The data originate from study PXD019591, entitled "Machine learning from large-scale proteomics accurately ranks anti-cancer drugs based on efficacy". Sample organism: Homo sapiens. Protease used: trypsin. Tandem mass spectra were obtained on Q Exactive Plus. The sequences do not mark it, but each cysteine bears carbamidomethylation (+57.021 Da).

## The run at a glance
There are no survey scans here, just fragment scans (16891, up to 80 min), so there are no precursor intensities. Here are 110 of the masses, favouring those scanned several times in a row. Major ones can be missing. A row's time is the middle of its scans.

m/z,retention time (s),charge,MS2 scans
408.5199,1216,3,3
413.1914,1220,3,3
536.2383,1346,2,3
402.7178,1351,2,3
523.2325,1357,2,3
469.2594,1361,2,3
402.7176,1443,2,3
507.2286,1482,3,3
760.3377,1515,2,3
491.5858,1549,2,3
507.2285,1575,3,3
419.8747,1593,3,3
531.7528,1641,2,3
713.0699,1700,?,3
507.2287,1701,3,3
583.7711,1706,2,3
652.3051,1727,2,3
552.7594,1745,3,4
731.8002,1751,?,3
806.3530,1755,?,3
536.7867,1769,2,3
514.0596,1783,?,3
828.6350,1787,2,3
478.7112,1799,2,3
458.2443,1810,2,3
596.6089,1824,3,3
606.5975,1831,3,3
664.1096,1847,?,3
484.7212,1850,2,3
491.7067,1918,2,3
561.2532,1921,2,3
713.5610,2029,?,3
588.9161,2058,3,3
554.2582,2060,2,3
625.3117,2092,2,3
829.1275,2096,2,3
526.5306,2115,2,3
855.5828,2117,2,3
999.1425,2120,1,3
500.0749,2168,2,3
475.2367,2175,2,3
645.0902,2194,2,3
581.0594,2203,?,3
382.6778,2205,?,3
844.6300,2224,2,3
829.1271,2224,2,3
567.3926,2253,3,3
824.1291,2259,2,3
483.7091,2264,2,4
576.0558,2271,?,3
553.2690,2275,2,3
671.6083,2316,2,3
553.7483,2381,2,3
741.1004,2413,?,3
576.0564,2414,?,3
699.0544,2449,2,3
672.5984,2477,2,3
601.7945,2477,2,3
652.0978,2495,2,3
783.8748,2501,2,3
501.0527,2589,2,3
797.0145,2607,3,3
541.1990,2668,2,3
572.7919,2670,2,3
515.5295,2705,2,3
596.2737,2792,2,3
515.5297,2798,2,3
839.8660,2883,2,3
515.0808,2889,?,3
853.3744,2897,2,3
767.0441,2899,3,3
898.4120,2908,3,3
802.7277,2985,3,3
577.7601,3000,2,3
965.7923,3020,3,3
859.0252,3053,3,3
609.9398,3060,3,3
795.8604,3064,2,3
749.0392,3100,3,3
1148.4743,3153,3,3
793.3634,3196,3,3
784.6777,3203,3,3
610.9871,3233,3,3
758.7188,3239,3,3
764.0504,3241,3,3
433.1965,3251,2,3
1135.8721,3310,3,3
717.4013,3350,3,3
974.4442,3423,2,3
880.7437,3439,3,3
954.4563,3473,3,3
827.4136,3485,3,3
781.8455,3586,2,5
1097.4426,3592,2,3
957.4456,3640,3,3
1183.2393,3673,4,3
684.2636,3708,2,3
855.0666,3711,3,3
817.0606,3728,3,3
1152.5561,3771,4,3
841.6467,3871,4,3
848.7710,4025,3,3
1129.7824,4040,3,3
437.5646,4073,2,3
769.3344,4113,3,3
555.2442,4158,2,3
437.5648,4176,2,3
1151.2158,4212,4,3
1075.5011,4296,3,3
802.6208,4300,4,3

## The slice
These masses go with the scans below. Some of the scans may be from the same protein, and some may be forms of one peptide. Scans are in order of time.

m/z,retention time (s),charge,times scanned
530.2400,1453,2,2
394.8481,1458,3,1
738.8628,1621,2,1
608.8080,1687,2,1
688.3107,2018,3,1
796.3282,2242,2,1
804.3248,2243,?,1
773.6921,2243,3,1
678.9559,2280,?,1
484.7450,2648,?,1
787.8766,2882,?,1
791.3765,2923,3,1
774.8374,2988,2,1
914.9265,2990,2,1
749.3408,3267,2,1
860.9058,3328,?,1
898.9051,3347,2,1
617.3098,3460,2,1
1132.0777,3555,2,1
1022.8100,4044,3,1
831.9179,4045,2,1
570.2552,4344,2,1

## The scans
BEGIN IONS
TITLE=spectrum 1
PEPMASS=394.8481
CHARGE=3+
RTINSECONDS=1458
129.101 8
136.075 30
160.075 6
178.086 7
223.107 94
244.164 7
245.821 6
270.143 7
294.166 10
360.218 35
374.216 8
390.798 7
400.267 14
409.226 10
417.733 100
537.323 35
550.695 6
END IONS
Assigned peaks: {"y2": 244.164, "y3": 400.267, "y4": 537.323, "y1-H2O": 129.101, "y6-H3PO4²⁺": 360.218, "y7-H3PO4²⁺": 417.733, "a2": 223.107, "HR internal": 294.166, "imm Y": 136.075}
Best match: SYDS(+79.97)LHRPK
Estimated confidence: 95%
From: Protein enabled homolog (ENAH, Q8N8S7)

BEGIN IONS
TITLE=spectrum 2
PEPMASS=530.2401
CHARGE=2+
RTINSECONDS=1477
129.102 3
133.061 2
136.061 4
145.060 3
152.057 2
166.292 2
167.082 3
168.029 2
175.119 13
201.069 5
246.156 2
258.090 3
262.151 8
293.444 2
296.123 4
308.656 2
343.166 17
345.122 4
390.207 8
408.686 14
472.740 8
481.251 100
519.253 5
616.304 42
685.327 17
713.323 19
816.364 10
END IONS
Assigned peaks: nothing assigned
Best match: unassigned

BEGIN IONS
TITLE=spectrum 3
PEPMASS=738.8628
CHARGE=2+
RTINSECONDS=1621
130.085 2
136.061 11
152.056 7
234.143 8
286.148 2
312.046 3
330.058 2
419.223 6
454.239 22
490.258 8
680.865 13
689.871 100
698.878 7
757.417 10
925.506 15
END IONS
Assigned peaks: {"y2": 234.143, "y4": 419.223, "y5": 490.258, "y8": 757.417, "y10": 925.506, "b2": 286.148, "y1-NH3": 130.085, "b4-H3PO4": 454.239, "precursor-H3PO4²⁺": 689.871}
Best match: REVS(+79.97)PAPAVAGQSK
Estimated confidence: 90%
From: Signal-induced proliferation-associated 1-like protein 3 (SIPA1L3, O60292)

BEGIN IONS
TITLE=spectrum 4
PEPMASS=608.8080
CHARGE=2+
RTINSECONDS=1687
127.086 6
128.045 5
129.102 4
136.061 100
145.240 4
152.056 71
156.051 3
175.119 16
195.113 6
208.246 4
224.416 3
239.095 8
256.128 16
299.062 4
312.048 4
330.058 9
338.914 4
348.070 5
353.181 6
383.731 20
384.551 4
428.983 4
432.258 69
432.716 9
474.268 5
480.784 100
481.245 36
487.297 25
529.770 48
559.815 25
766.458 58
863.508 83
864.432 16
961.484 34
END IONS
Assigned peaks: {"y1": 175.119, "y4": 487.297, "y7": 864.432, "y7²⁺": 432.716, "y8": 961.484, "y8²⁺": 481.245, "y9²⁺": 529.770, "b3": 256.128, "b4": 353.181, "y7-H3PO4": 766.458, "y7-H3PO4²⁺": 383.731, "y8-H3PO4": 863.508, "y8-H3PO4²⁺": 432.258, "y9-H3PO4²⁺": 480.784, "precursor-H3PO4²⁺": 559.815, "PP internal": 195.113}
Best match: TGPPPIS(+79.97)PSKR
Estimated confidence: 99%
From: Transcription cofactor vestigial-like protein 4 (VGLL4, Q14135)

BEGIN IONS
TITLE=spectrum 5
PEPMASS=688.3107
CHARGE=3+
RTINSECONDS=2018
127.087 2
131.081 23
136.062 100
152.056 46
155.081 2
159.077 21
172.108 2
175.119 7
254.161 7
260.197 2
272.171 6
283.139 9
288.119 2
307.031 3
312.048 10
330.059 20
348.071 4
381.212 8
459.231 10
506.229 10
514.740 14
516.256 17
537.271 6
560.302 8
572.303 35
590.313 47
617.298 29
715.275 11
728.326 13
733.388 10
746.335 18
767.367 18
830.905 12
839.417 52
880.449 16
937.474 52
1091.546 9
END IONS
Assigned peaks: {"y1": 175.119, "y6": 715.275, "b2": 159.077, "b3": 288.119, "b7": 767.367, "b8": 880.449, "b9": 937.474, "b11": 1091.546, "y4-H3PO4": 459.231, "y5-H3PO4": 516.256, "y6-H3PO4": 617.298, "y7-H3PO4": 746.335, "y10-H3PO4²⁺": 514.740, "y16-H3PO4²⁺": 839.417, "b11-H2O²⁺": 537.271, "a2": 131.081, "GP-CO internal": 127.087, "GP internal": 155.081, "PR internal": 254.161, "PGQ internal": 283.139}
Best match: SAEPRPELGPGQETGTNS(+79.97)R
Estimated confidence: 55%
Close rivals: SAEPRPELGPGQETGT(+79.97)NSR (40%)
From: Microtubule cross-linking factor 1 (MTCL1, Q9Y4B5)

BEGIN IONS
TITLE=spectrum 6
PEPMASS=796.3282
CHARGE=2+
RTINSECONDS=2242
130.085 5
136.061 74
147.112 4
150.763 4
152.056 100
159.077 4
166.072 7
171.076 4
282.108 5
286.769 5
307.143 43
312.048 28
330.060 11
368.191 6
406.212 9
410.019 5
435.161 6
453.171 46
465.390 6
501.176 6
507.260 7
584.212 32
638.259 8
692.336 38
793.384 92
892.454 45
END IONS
Assigned peaks: {"y1": 147.112, "y2": 307.143, "y3": 406.212, "y4": 507.260, "y6": 692.336, "y7": 793.384, "y8": 892.454, "y1-NH3": 130.085, "TG internal": 159.077}
Best match: ES(+79.97)TGNMVTGQTVCK
Estimated confidence: 50%
Close rivals: EST(+79.97)GNMVTGQTVCK (45%)
From: Condensin complex subunit 1 (NCAPD2, Q15021)

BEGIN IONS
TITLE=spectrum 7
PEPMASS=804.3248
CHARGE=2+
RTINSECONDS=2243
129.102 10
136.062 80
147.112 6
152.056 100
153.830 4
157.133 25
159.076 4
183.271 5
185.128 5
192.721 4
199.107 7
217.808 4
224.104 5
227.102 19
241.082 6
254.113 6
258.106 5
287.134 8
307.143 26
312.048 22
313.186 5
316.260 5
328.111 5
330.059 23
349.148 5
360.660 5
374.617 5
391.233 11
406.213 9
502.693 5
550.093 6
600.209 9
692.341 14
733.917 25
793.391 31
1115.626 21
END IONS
Assigned peaks: {"y1": 147.112, "y2": 307.143, "y3": 406.213, "y6": 692.341, "y7": 793.391, "y1-H2O": 129.102}
Best match: ES(+79.97)TGNM(+15.99)VTGQTVCK
Estimated confidence: 50%
Close rivals: EST(+79.97)GNM(+15.99)VTGQTVCK (40%)
From: Condensin complex subunit 1 (NCAPD2, Q15021)

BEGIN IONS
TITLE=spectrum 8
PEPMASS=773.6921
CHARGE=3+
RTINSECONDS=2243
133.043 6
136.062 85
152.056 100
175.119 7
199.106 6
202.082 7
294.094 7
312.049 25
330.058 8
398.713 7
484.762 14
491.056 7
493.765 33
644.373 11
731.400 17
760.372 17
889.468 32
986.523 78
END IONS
Assigned peaks: {"y1": 175.119, "y6": 644.373, "y7": 731.400, "y9": 889.468, "y10": 986.523, "y10²⁺": 493.765, "b2": 202.082, "y10-H2O²⁺": 484.762, "PT internal": 199.106}
Best match: SNT(+79.97)PTPRN(+0.98)DAPTPGTSTTPGLR
Estimated confidence: 80%
Close rivals: SN(+0.98)T(+79.97)PTPRNDAPTPGTSTTPGLR (5%); something unlisted (15%)
From: Transducin-like enhancer protein 3 (TLE3, Q04726)

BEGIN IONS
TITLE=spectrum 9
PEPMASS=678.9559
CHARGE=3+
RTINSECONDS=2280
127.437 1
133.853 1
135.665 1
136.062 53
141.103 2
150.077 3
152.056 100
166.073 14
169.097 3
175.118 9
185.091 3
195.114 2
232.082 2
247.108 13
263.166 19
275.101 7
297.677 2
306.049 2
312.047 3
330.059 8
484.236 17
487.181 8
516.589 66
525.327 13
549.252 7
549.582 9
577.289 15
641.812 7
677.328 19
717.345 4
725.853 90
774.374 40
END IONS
Assigned peaks: {"y1": 175.118, "y4": 525.327, "y4²⁺": 263.166, "b2": 275.101, "b4": 487.181, "y5-H3PO4²⁺": 297.677, "y10-H3PO4²⁺": 577.289, "y11-H3PO4²⁺": 641.812, "y12-H3PO4²⁺": 677.328, "y13-H3PO4²⁺": 725.853, "y14-H3PO4²⁺": 774.374, "a2": 247.108, "PA-CO internal": 141.103, "PA internal": 169.097, "PP internal": 195.114}
Best match: (-17.03)-QYDPPAESQQSES(+79.97)PPRR
Estimated confidence: 95%
From: Kinesin light chain 3 (KLC3, Q6P597)

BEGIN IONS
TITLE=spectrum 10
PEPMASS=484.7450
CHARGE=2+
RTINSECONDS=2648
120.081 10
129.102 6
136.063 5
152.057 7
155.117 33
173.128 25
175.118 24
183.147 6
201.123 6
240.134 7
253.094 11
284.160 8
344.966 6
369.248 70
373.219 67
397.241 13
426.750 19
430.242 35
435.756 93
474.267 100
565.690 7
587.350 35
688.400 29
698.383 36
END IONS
Assigned peaks: {"y1": 175.118, "y3": 373.219, "y4": 474.267, "y5": 587.350, "y6": 688.400, "b3-H3PO4": 284.160, "b4-H3PO4": 397.241, "a2": 253.094, "precursor-H3PO4²⁺": 435.756}
Best match: S(+79.97)LTLTPTR
Estimated confidence: 98%
From: Girdin (CCDC88A, Q3V6T2)

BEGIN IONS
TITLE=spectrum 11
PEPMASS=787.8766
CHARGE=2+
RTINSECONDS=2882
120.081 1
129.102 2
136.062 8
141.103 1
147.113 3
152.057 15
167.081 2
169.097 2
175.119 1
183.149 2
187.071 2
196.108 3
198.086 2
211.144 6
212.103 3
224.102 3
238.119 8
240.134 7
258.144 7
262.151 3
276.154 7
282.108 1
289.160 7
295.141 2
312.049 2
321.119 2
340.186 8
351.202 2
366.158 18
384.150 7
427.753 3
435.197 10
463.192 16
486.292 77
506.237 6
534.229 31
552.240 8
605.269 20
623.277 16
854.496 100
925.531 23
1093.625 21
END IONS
Assigned peaks: {"y1": 147.113, "y2": 276.154, "y4": 486.292, "y8": 854.496, "y8²⁺": 427.753, "y9": 925.531, "y11": 1093.625, "b2": 187.071, "y1-H2O": 129.102, "y2-H2O": 258.144, "b5-H3PO4": 384.150, "b7-H3PO4": 552.240, "b8-H3PO4": 623.277, "PA-CO internal": 141.103, "PA internal": 169.097, "LP-CO internal": 183.149, "LP internal": 211.144, "PAA internal": 240.134, "PLE internal": 340.186}
Best match: EGAGS(+79.97)PAAPGTLPLEK
Estimated confidence: 90%
From: Transcription factor SOX-15 (SOX15, O60248)

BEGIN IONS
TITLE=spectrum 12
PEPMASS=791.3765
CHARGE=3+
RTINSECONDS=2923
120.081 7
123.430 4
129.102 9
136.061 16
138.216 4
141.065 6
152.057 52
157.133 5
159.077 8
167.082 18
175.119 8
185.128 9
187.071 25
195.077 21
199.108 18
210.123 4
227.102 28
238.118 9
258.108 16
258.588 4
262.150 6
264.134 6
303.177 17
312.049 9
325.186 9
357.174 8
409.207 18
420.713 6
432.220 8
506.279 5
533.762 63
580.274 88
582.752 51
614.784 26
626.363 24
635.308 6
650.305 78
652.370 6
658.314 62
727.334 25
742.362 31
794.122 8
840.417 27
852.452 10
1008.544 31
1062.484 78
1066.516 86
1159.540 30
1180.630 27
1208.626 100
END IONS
Assigned peaks: {"y1": 175.119, "y2": 303.177, "y3": 432.220, "y5": 658.314, "y9²⁺": 582.752, "b2": 187.071, "b3": 258.108, "b4": 357.174, "b6": 626.363, "b10": 1008.544, "b12": 1208.626, "y6-H3PO4": 727.334, "y7-H3PO4": 840.417, "y7-H3PO4²⁺": 420.713, "y9-H3PO4": 1066.516, "y9-H3PO4²⁺": 533.762, "a2": 159.077, "a12": 1180.630, "EP-CO internal": 199.108, "EP internal": 227.102}
Best match: GEAVLRPGLDAEPELS(+79.97)PEEQR
Estimated confidence: 99%
From: Protein cholesin (CHLSN, Q9BRJ6)

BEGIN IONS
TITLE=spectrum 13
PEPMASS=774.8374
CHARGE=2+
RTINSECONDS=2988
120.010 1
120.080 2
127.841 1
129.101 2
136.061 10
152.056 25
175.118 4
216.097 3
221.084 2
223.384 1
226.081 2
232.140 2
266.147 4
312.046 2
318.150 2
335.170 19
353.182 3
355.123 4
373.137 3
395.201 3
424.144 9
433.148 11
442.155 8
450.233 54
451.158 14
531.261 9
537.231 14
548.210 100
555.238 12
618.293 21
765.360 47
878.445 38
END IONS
Assigned peaks: {"y1": 175.118, "y2": 232.140, "y5": 531.261, "y6": 618.293, "y7": 765.360, "y8": 878.445, "b4-H2O": 373.137, "imm F": 120.080}
Best match: SSSES(+79.97)LIFSGNQGR
Estimated confidence: 40%
Close rivals: S(+79.97)SSESLIFSGNQGR (20%); SSS(+79.97)ESLIFSGNQGR (20%); SS(+79.97)SESLIFSGNQGR (10%)
From: Tensin-4 (TNS4, Q8IZW8)

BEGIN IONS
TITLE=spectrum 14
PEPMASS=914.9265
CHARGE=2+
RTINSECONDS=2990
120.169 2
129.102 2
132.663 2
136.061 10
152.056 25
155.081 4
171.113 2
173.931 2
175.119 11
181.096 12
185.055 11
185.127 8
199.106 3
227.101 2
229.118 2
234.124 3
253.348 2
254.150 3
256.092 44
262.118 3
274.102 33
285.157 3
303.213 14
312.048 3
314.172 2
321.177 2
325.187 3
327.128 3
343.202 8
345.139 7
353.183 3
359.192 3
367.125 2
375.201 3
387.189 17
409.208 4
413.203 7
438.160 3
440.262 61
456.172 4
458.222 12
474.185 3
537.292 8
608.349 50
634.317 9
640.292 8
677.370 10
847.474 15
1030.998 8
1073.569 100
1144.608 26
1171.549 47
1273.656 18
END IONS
Assigned peaks: {"y1": 175.119, "y3": 343.202, "y4": 440.262, "y6": 608.349, "y11": 1171.549, "b3": 274.102, "b4": 387.189, "b5": 458.222, "y7-H3PO4": 677.370, "y9-H3PO4": 847.474, "y11-H3PO4": 1073.569, "y11-H3PO4²⁺": 537.292, "y12-H3PO4": 1144.608, "y13-H3PO4": 1273.656, "b2-H2O": 185.055, "b3-H2O": 256.092, "b7-H2O": 640.292, "a4": 359.192, "GL internal": 171.113, "AL internal": 185.127, "PE-CO internal": 199.106, "PE internal": 227.101, "LAE internal": 314.172}
Best match: DSALAEAPEGLS(+79.97)PAPPAR
Estimated confidence: 99%
From: Ubiquitin carboxyl-terminal hydrolase 42 (USP42, Q9H9J4)

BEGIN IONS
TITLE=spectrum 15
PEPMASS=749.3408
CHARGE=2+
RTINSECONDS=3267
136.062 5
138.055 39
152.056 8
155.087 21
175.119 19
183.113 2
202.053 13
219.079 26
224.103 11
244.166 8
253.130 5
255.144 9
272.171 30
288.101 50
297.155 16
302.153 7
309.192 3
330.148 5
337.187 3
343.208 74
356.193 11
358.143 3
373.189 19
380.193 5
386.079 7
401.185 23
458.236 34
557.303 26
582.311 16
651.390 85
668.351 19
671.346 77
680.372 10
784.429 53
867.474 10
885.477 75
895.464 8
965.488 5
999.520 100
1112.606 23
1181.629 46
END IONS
Assigned peaks: {"y1": 175.119, "y2": 272.171, "y3": 343.208, "y4": 458.236, "y5": 557.303, "y6": 671.346, "y7": 784.429, "y8": 885.477, "y9": 999.520, "y10": 1112.606, "b2": 219.079, "b3": 386.079, "y2-NH3": 255.144, "y8-H2O": 867.474, "y11-H3PO4": 1181.629, "b3-H3PO4": 288.101, "b4-H3PO4": 401.185}
Best match: AM(+15.99)S(+79.97)LNTLNVDAPR
Estimated confidence: 99%
From: Kinesin light chain 3 (KLC3, Q6P597)

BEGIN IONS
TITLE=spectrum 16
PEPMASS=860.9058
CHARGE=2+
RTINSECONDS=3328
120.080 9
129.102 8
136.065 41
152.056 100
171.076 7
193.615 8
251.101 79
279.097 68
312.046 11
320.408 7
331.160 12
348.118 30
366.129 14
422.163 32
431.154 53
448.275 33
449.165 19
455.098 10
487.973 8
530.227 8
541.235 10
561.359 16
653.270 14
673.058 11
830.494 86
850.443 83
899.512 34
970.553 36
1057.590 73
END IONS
Assigned peaks: {"y4": 448.275, "y5": 561.359, "y8": 830.494, "b2": 279.097, "b3": 366.129, "b6": 653.270, "y1-H2O": 129.102, "y9-H3PO4": 899.512, "y10-H3PO4": 970.553, "y11-H3PO4": 1057.590, "b3-H2O": 348.118, "b4-H2O": 449.165, "a2": 251.101}
Best match: DYSTVSAS(+79.97)PTALSTLK
Estimated confidence: 99%
From: Rho guanine nucleotide exchange factor 5 (ARHGEF5, Q12774)

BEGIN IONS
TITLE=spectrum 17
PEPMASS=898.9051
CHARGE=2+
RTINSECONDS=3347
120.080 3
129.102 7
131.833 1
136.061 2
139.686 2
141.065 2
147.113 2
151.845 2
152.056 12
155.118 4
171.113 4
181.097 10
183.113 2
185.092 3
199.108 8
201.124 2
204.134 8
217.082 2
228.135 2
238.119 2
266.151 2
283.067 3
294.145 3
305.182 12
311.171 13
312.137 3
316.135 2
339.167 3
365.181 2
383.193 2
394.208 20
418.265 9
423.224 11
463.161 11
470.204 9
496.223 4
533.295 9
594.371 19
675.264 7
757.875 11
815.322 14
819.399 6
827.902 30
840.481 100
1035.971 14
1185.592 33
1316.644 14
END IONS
Assigned peaks: {"y1": 147.113, "y2": 204.134, "y3": 305.182, "y4": 418.265, "y5": 533.295, "y8": 840.481, "y11": 1185.592, "y12": 1316.644, "y14²⁺": 757.875, "b2": 283.067, "y1-H2O": 129.102, "b2-H3PO4": 185.092, "b4-H3PO4": 383.193, "b4-H2O": 463.161, "PT-CO internal": 171.113, "PT-H2O internal": 181.097, "PT internal": 199.108, "SE internal": 217.082, "PPLD internal": 423.224, "PTMSEE internal": 675.264}
Best match: TT(+79.97)PTMSEEPPLDLTGK
Estimated confidence: 90%
Close rivals: T(+79.97)TPTMSEEPPLDLTGK (10%)
From: Signal-induced proliferation-associated 1-like protein 3 (SIPA1L3, O60292)

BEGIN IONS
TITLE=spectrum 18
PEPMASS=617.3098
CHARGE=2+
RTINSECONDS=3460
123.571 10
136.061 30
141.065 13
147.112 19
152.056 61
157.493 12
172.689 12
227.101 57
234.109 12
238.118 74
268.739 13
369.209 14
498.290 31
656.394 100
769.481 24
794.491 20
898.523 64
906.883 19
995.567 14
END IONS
Assigned peaks: {"y1": 147.112, "y6": 656.394, "y7": 769.481, "y8": 898.523, "y9": 995.567, "y9²⁺": 498.290, "b2-H3PO4": 141.065, "b3-H3PO4": 238.118, "PE internal": 227.101}
Best match: S(+79.97)APELPEGILK
Estimated confidence: 99%
From: Pleckstrin homology domain-containing family G member 6 (PLEKHG6, Q3KR16)

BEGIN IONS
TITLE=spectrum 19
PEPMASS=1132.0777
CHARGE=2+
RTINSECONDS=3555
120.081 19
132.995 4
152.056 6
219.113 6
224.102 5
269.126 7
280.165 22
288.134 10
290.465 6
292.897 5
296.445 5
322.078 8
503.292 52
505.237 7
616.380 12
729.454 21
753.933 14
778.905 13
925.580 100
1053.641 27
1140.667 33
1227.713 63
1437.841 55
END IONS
Assigned peaks: {"y4": 503.292, "y5": 616.380, "y6": 729.454, "y8": 925.580, "y9": 1053.641, "y10": 1140.667, "y11": 1227.713, "y13": 1437.841, "b2": 219.113, "b5": 505.237, "y14-H3PO4²⁺": 753.933, "PGS(+79.97) internal": 322.078, "imm F": 120.081}
Best match: FAQSAPGS(+79.97)PLSSQPVLITVQR
Estimated confidence: 98%
From: Forkhead box protein K2 (FOXK2, Q01167)

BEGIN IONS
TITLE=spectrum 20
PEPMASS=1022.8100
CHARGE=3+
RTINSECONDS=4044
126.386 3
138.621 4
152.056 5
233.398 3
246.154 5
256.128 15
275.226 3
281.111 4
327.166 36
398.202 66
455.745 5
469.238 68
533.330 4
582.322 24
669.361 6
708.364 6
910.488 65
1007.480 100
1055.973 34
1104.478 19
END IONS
Assigned peaks: {"y2": 246.154, "y9": 910.488, "y9²⁺": 455.745, "b3": 256.128, "b4": 327.166, "b5": 398.202, "b6": 469.238, "b7": 582.322, "b8": 669.361, "y26-H3PO4²⁺": 1007.480, "b9-H2O": 708.364}
Best match: (+42.01)-AAAAAALSGAGTPPAGGGAGGGGAGGGGS(+79.97)PPGGWAVAR
Estimated confidence: 55%
Close rivals: something unlisted (45%)
From: Forkhead box protein K2 (FOXK2, Q01167), if the peptide is right

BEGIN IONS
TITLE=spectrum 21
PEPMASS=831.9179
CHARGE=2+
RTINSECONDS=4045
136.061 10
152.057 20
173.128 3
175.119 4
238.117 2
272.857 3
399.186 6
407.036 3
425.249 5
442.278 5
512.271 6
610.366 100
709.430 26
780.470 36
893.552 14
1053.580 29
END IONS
Assigned peaks: {"y1": 175.119, "y4": 442.278, "y6": 610.366, "y7": 709.430, "y8": 780.470, "y9": 893.552, "y10": 1053.580, "y4-NH3": 425.249, "b4-H3PO4": 399.186, "b5-H3PO4": 512.271}
Best match: S(+79.97)LSELCLAVPAPGIR
Estimated confidence: 50%
Close rivals: SLS(+79.97)ELCLAVPAPGIR (45%)
From: Pleckstrin homology domain-containing family G member 5 (PLEKHG5, O94827)

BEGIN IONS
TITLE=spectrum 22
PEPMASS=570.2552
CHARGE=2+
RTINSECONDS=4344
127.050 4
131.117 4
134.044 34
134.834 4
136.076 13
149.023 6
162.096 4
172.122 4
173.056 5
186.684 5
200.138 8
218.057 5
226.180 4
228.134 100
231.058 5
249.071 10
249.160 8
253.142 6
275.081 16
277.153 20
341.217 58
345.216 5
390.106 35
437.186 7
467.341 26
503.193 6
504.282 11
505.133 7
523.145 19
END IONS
Assigned peaks: nothing assigned
Best match: no reliable match

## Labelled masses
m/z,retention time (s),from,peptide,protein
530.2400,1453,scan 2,no label,-
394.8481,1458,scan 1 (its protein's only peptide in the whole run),SYDS(+79.97)LHRPK,ENAH (rests on one peptide)
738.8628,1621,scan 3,REVS(+79.97)PAPAVAGQSK,SIPA1L3
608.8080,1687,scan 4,TGPPPIS(+79.97)PSKR,VGLL4
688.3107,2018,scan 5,SAEPRPELGPGQETGTNS(+79.97)R (site uncertain),MTCL1
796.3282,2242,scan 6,ES(+79.97)TGNMVTGQTVCK (site uncertain),NCAPD2
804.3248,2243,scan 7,ES(+79.97)TGNM(+15.99)VTGQTVCK (site uncertain),NCAPD2
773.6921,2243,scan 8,SNT(+79.97)PTPRN(+0.98)DAPTPGTSTTPGLR (uncertain),TLE3
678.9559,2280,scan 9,(-17.03)-QYDPPAESQQSES(+79.97)PPRR,KLC3
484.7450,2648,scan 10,S(+79.97)LTLTPTR,CCDC88A
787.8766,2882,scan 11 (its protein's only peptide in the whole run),EGAGS(+79.97)PAAPGTLPLEK,SOX15 (rests on one peptide)
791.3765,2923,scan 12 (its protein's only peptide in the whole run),GEAVLRPGLDAEPELS(+79.97)PEEQR,CHLSN (rests on one peptide)
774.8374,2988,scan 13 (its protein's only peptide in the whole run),SSSES(+79.97)LIFSGNQGR (site uncertain),TNS4 (rests on one peptide)
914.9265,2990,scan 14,DSALAEAPEGLS(+79.97)PAPPAR,USP42
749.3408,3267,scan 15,AM(+15.99)S(+79.97)LNTLNVDAPR,KLC3
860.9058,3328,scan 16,DYSTVSAS(+79.97)PTALSTLK,ARHGEF5
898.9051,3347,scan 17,TT(+79.97)PTMSEEPPLDLTGK (site uncertain),SIPA1L3
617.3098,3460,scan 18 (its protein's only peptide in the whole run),S(+79.97)APELPEGILK,PLEKHG6 (rests on one peptide)
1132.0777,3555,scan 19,FAQSAPGS(+79.97)PLSSQPVLITVQR,FOXK2
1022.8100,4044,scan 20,(+42.01)-AAAAAALSGAGTPPAGGGAGGGGAGGGGS(+79.97)PPGGWAVAR (uncertain),"FOXK2, if the peptide is right"
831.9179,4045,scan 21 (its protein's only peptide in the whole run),S(+79.97)LSELCLAVPAPGIR (site uncertain),PLEKHG5 (rests on one peptide)
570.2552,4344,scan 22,no label,-

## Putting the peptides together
- Scans 3 and 17: 2 peptides of Signal-induced proliferation-associated 1-like protein 3 (SIPA1L3, O60292). These scans cover residues 1361-1374 and 1702-1717 of its 1781 residues.
- Scans 9 and 15: 2 peptides of Kinesin light chain 3 (KLC3, Q6P597). These scans cover residues 155-171 and 464-476 of its 504 residues.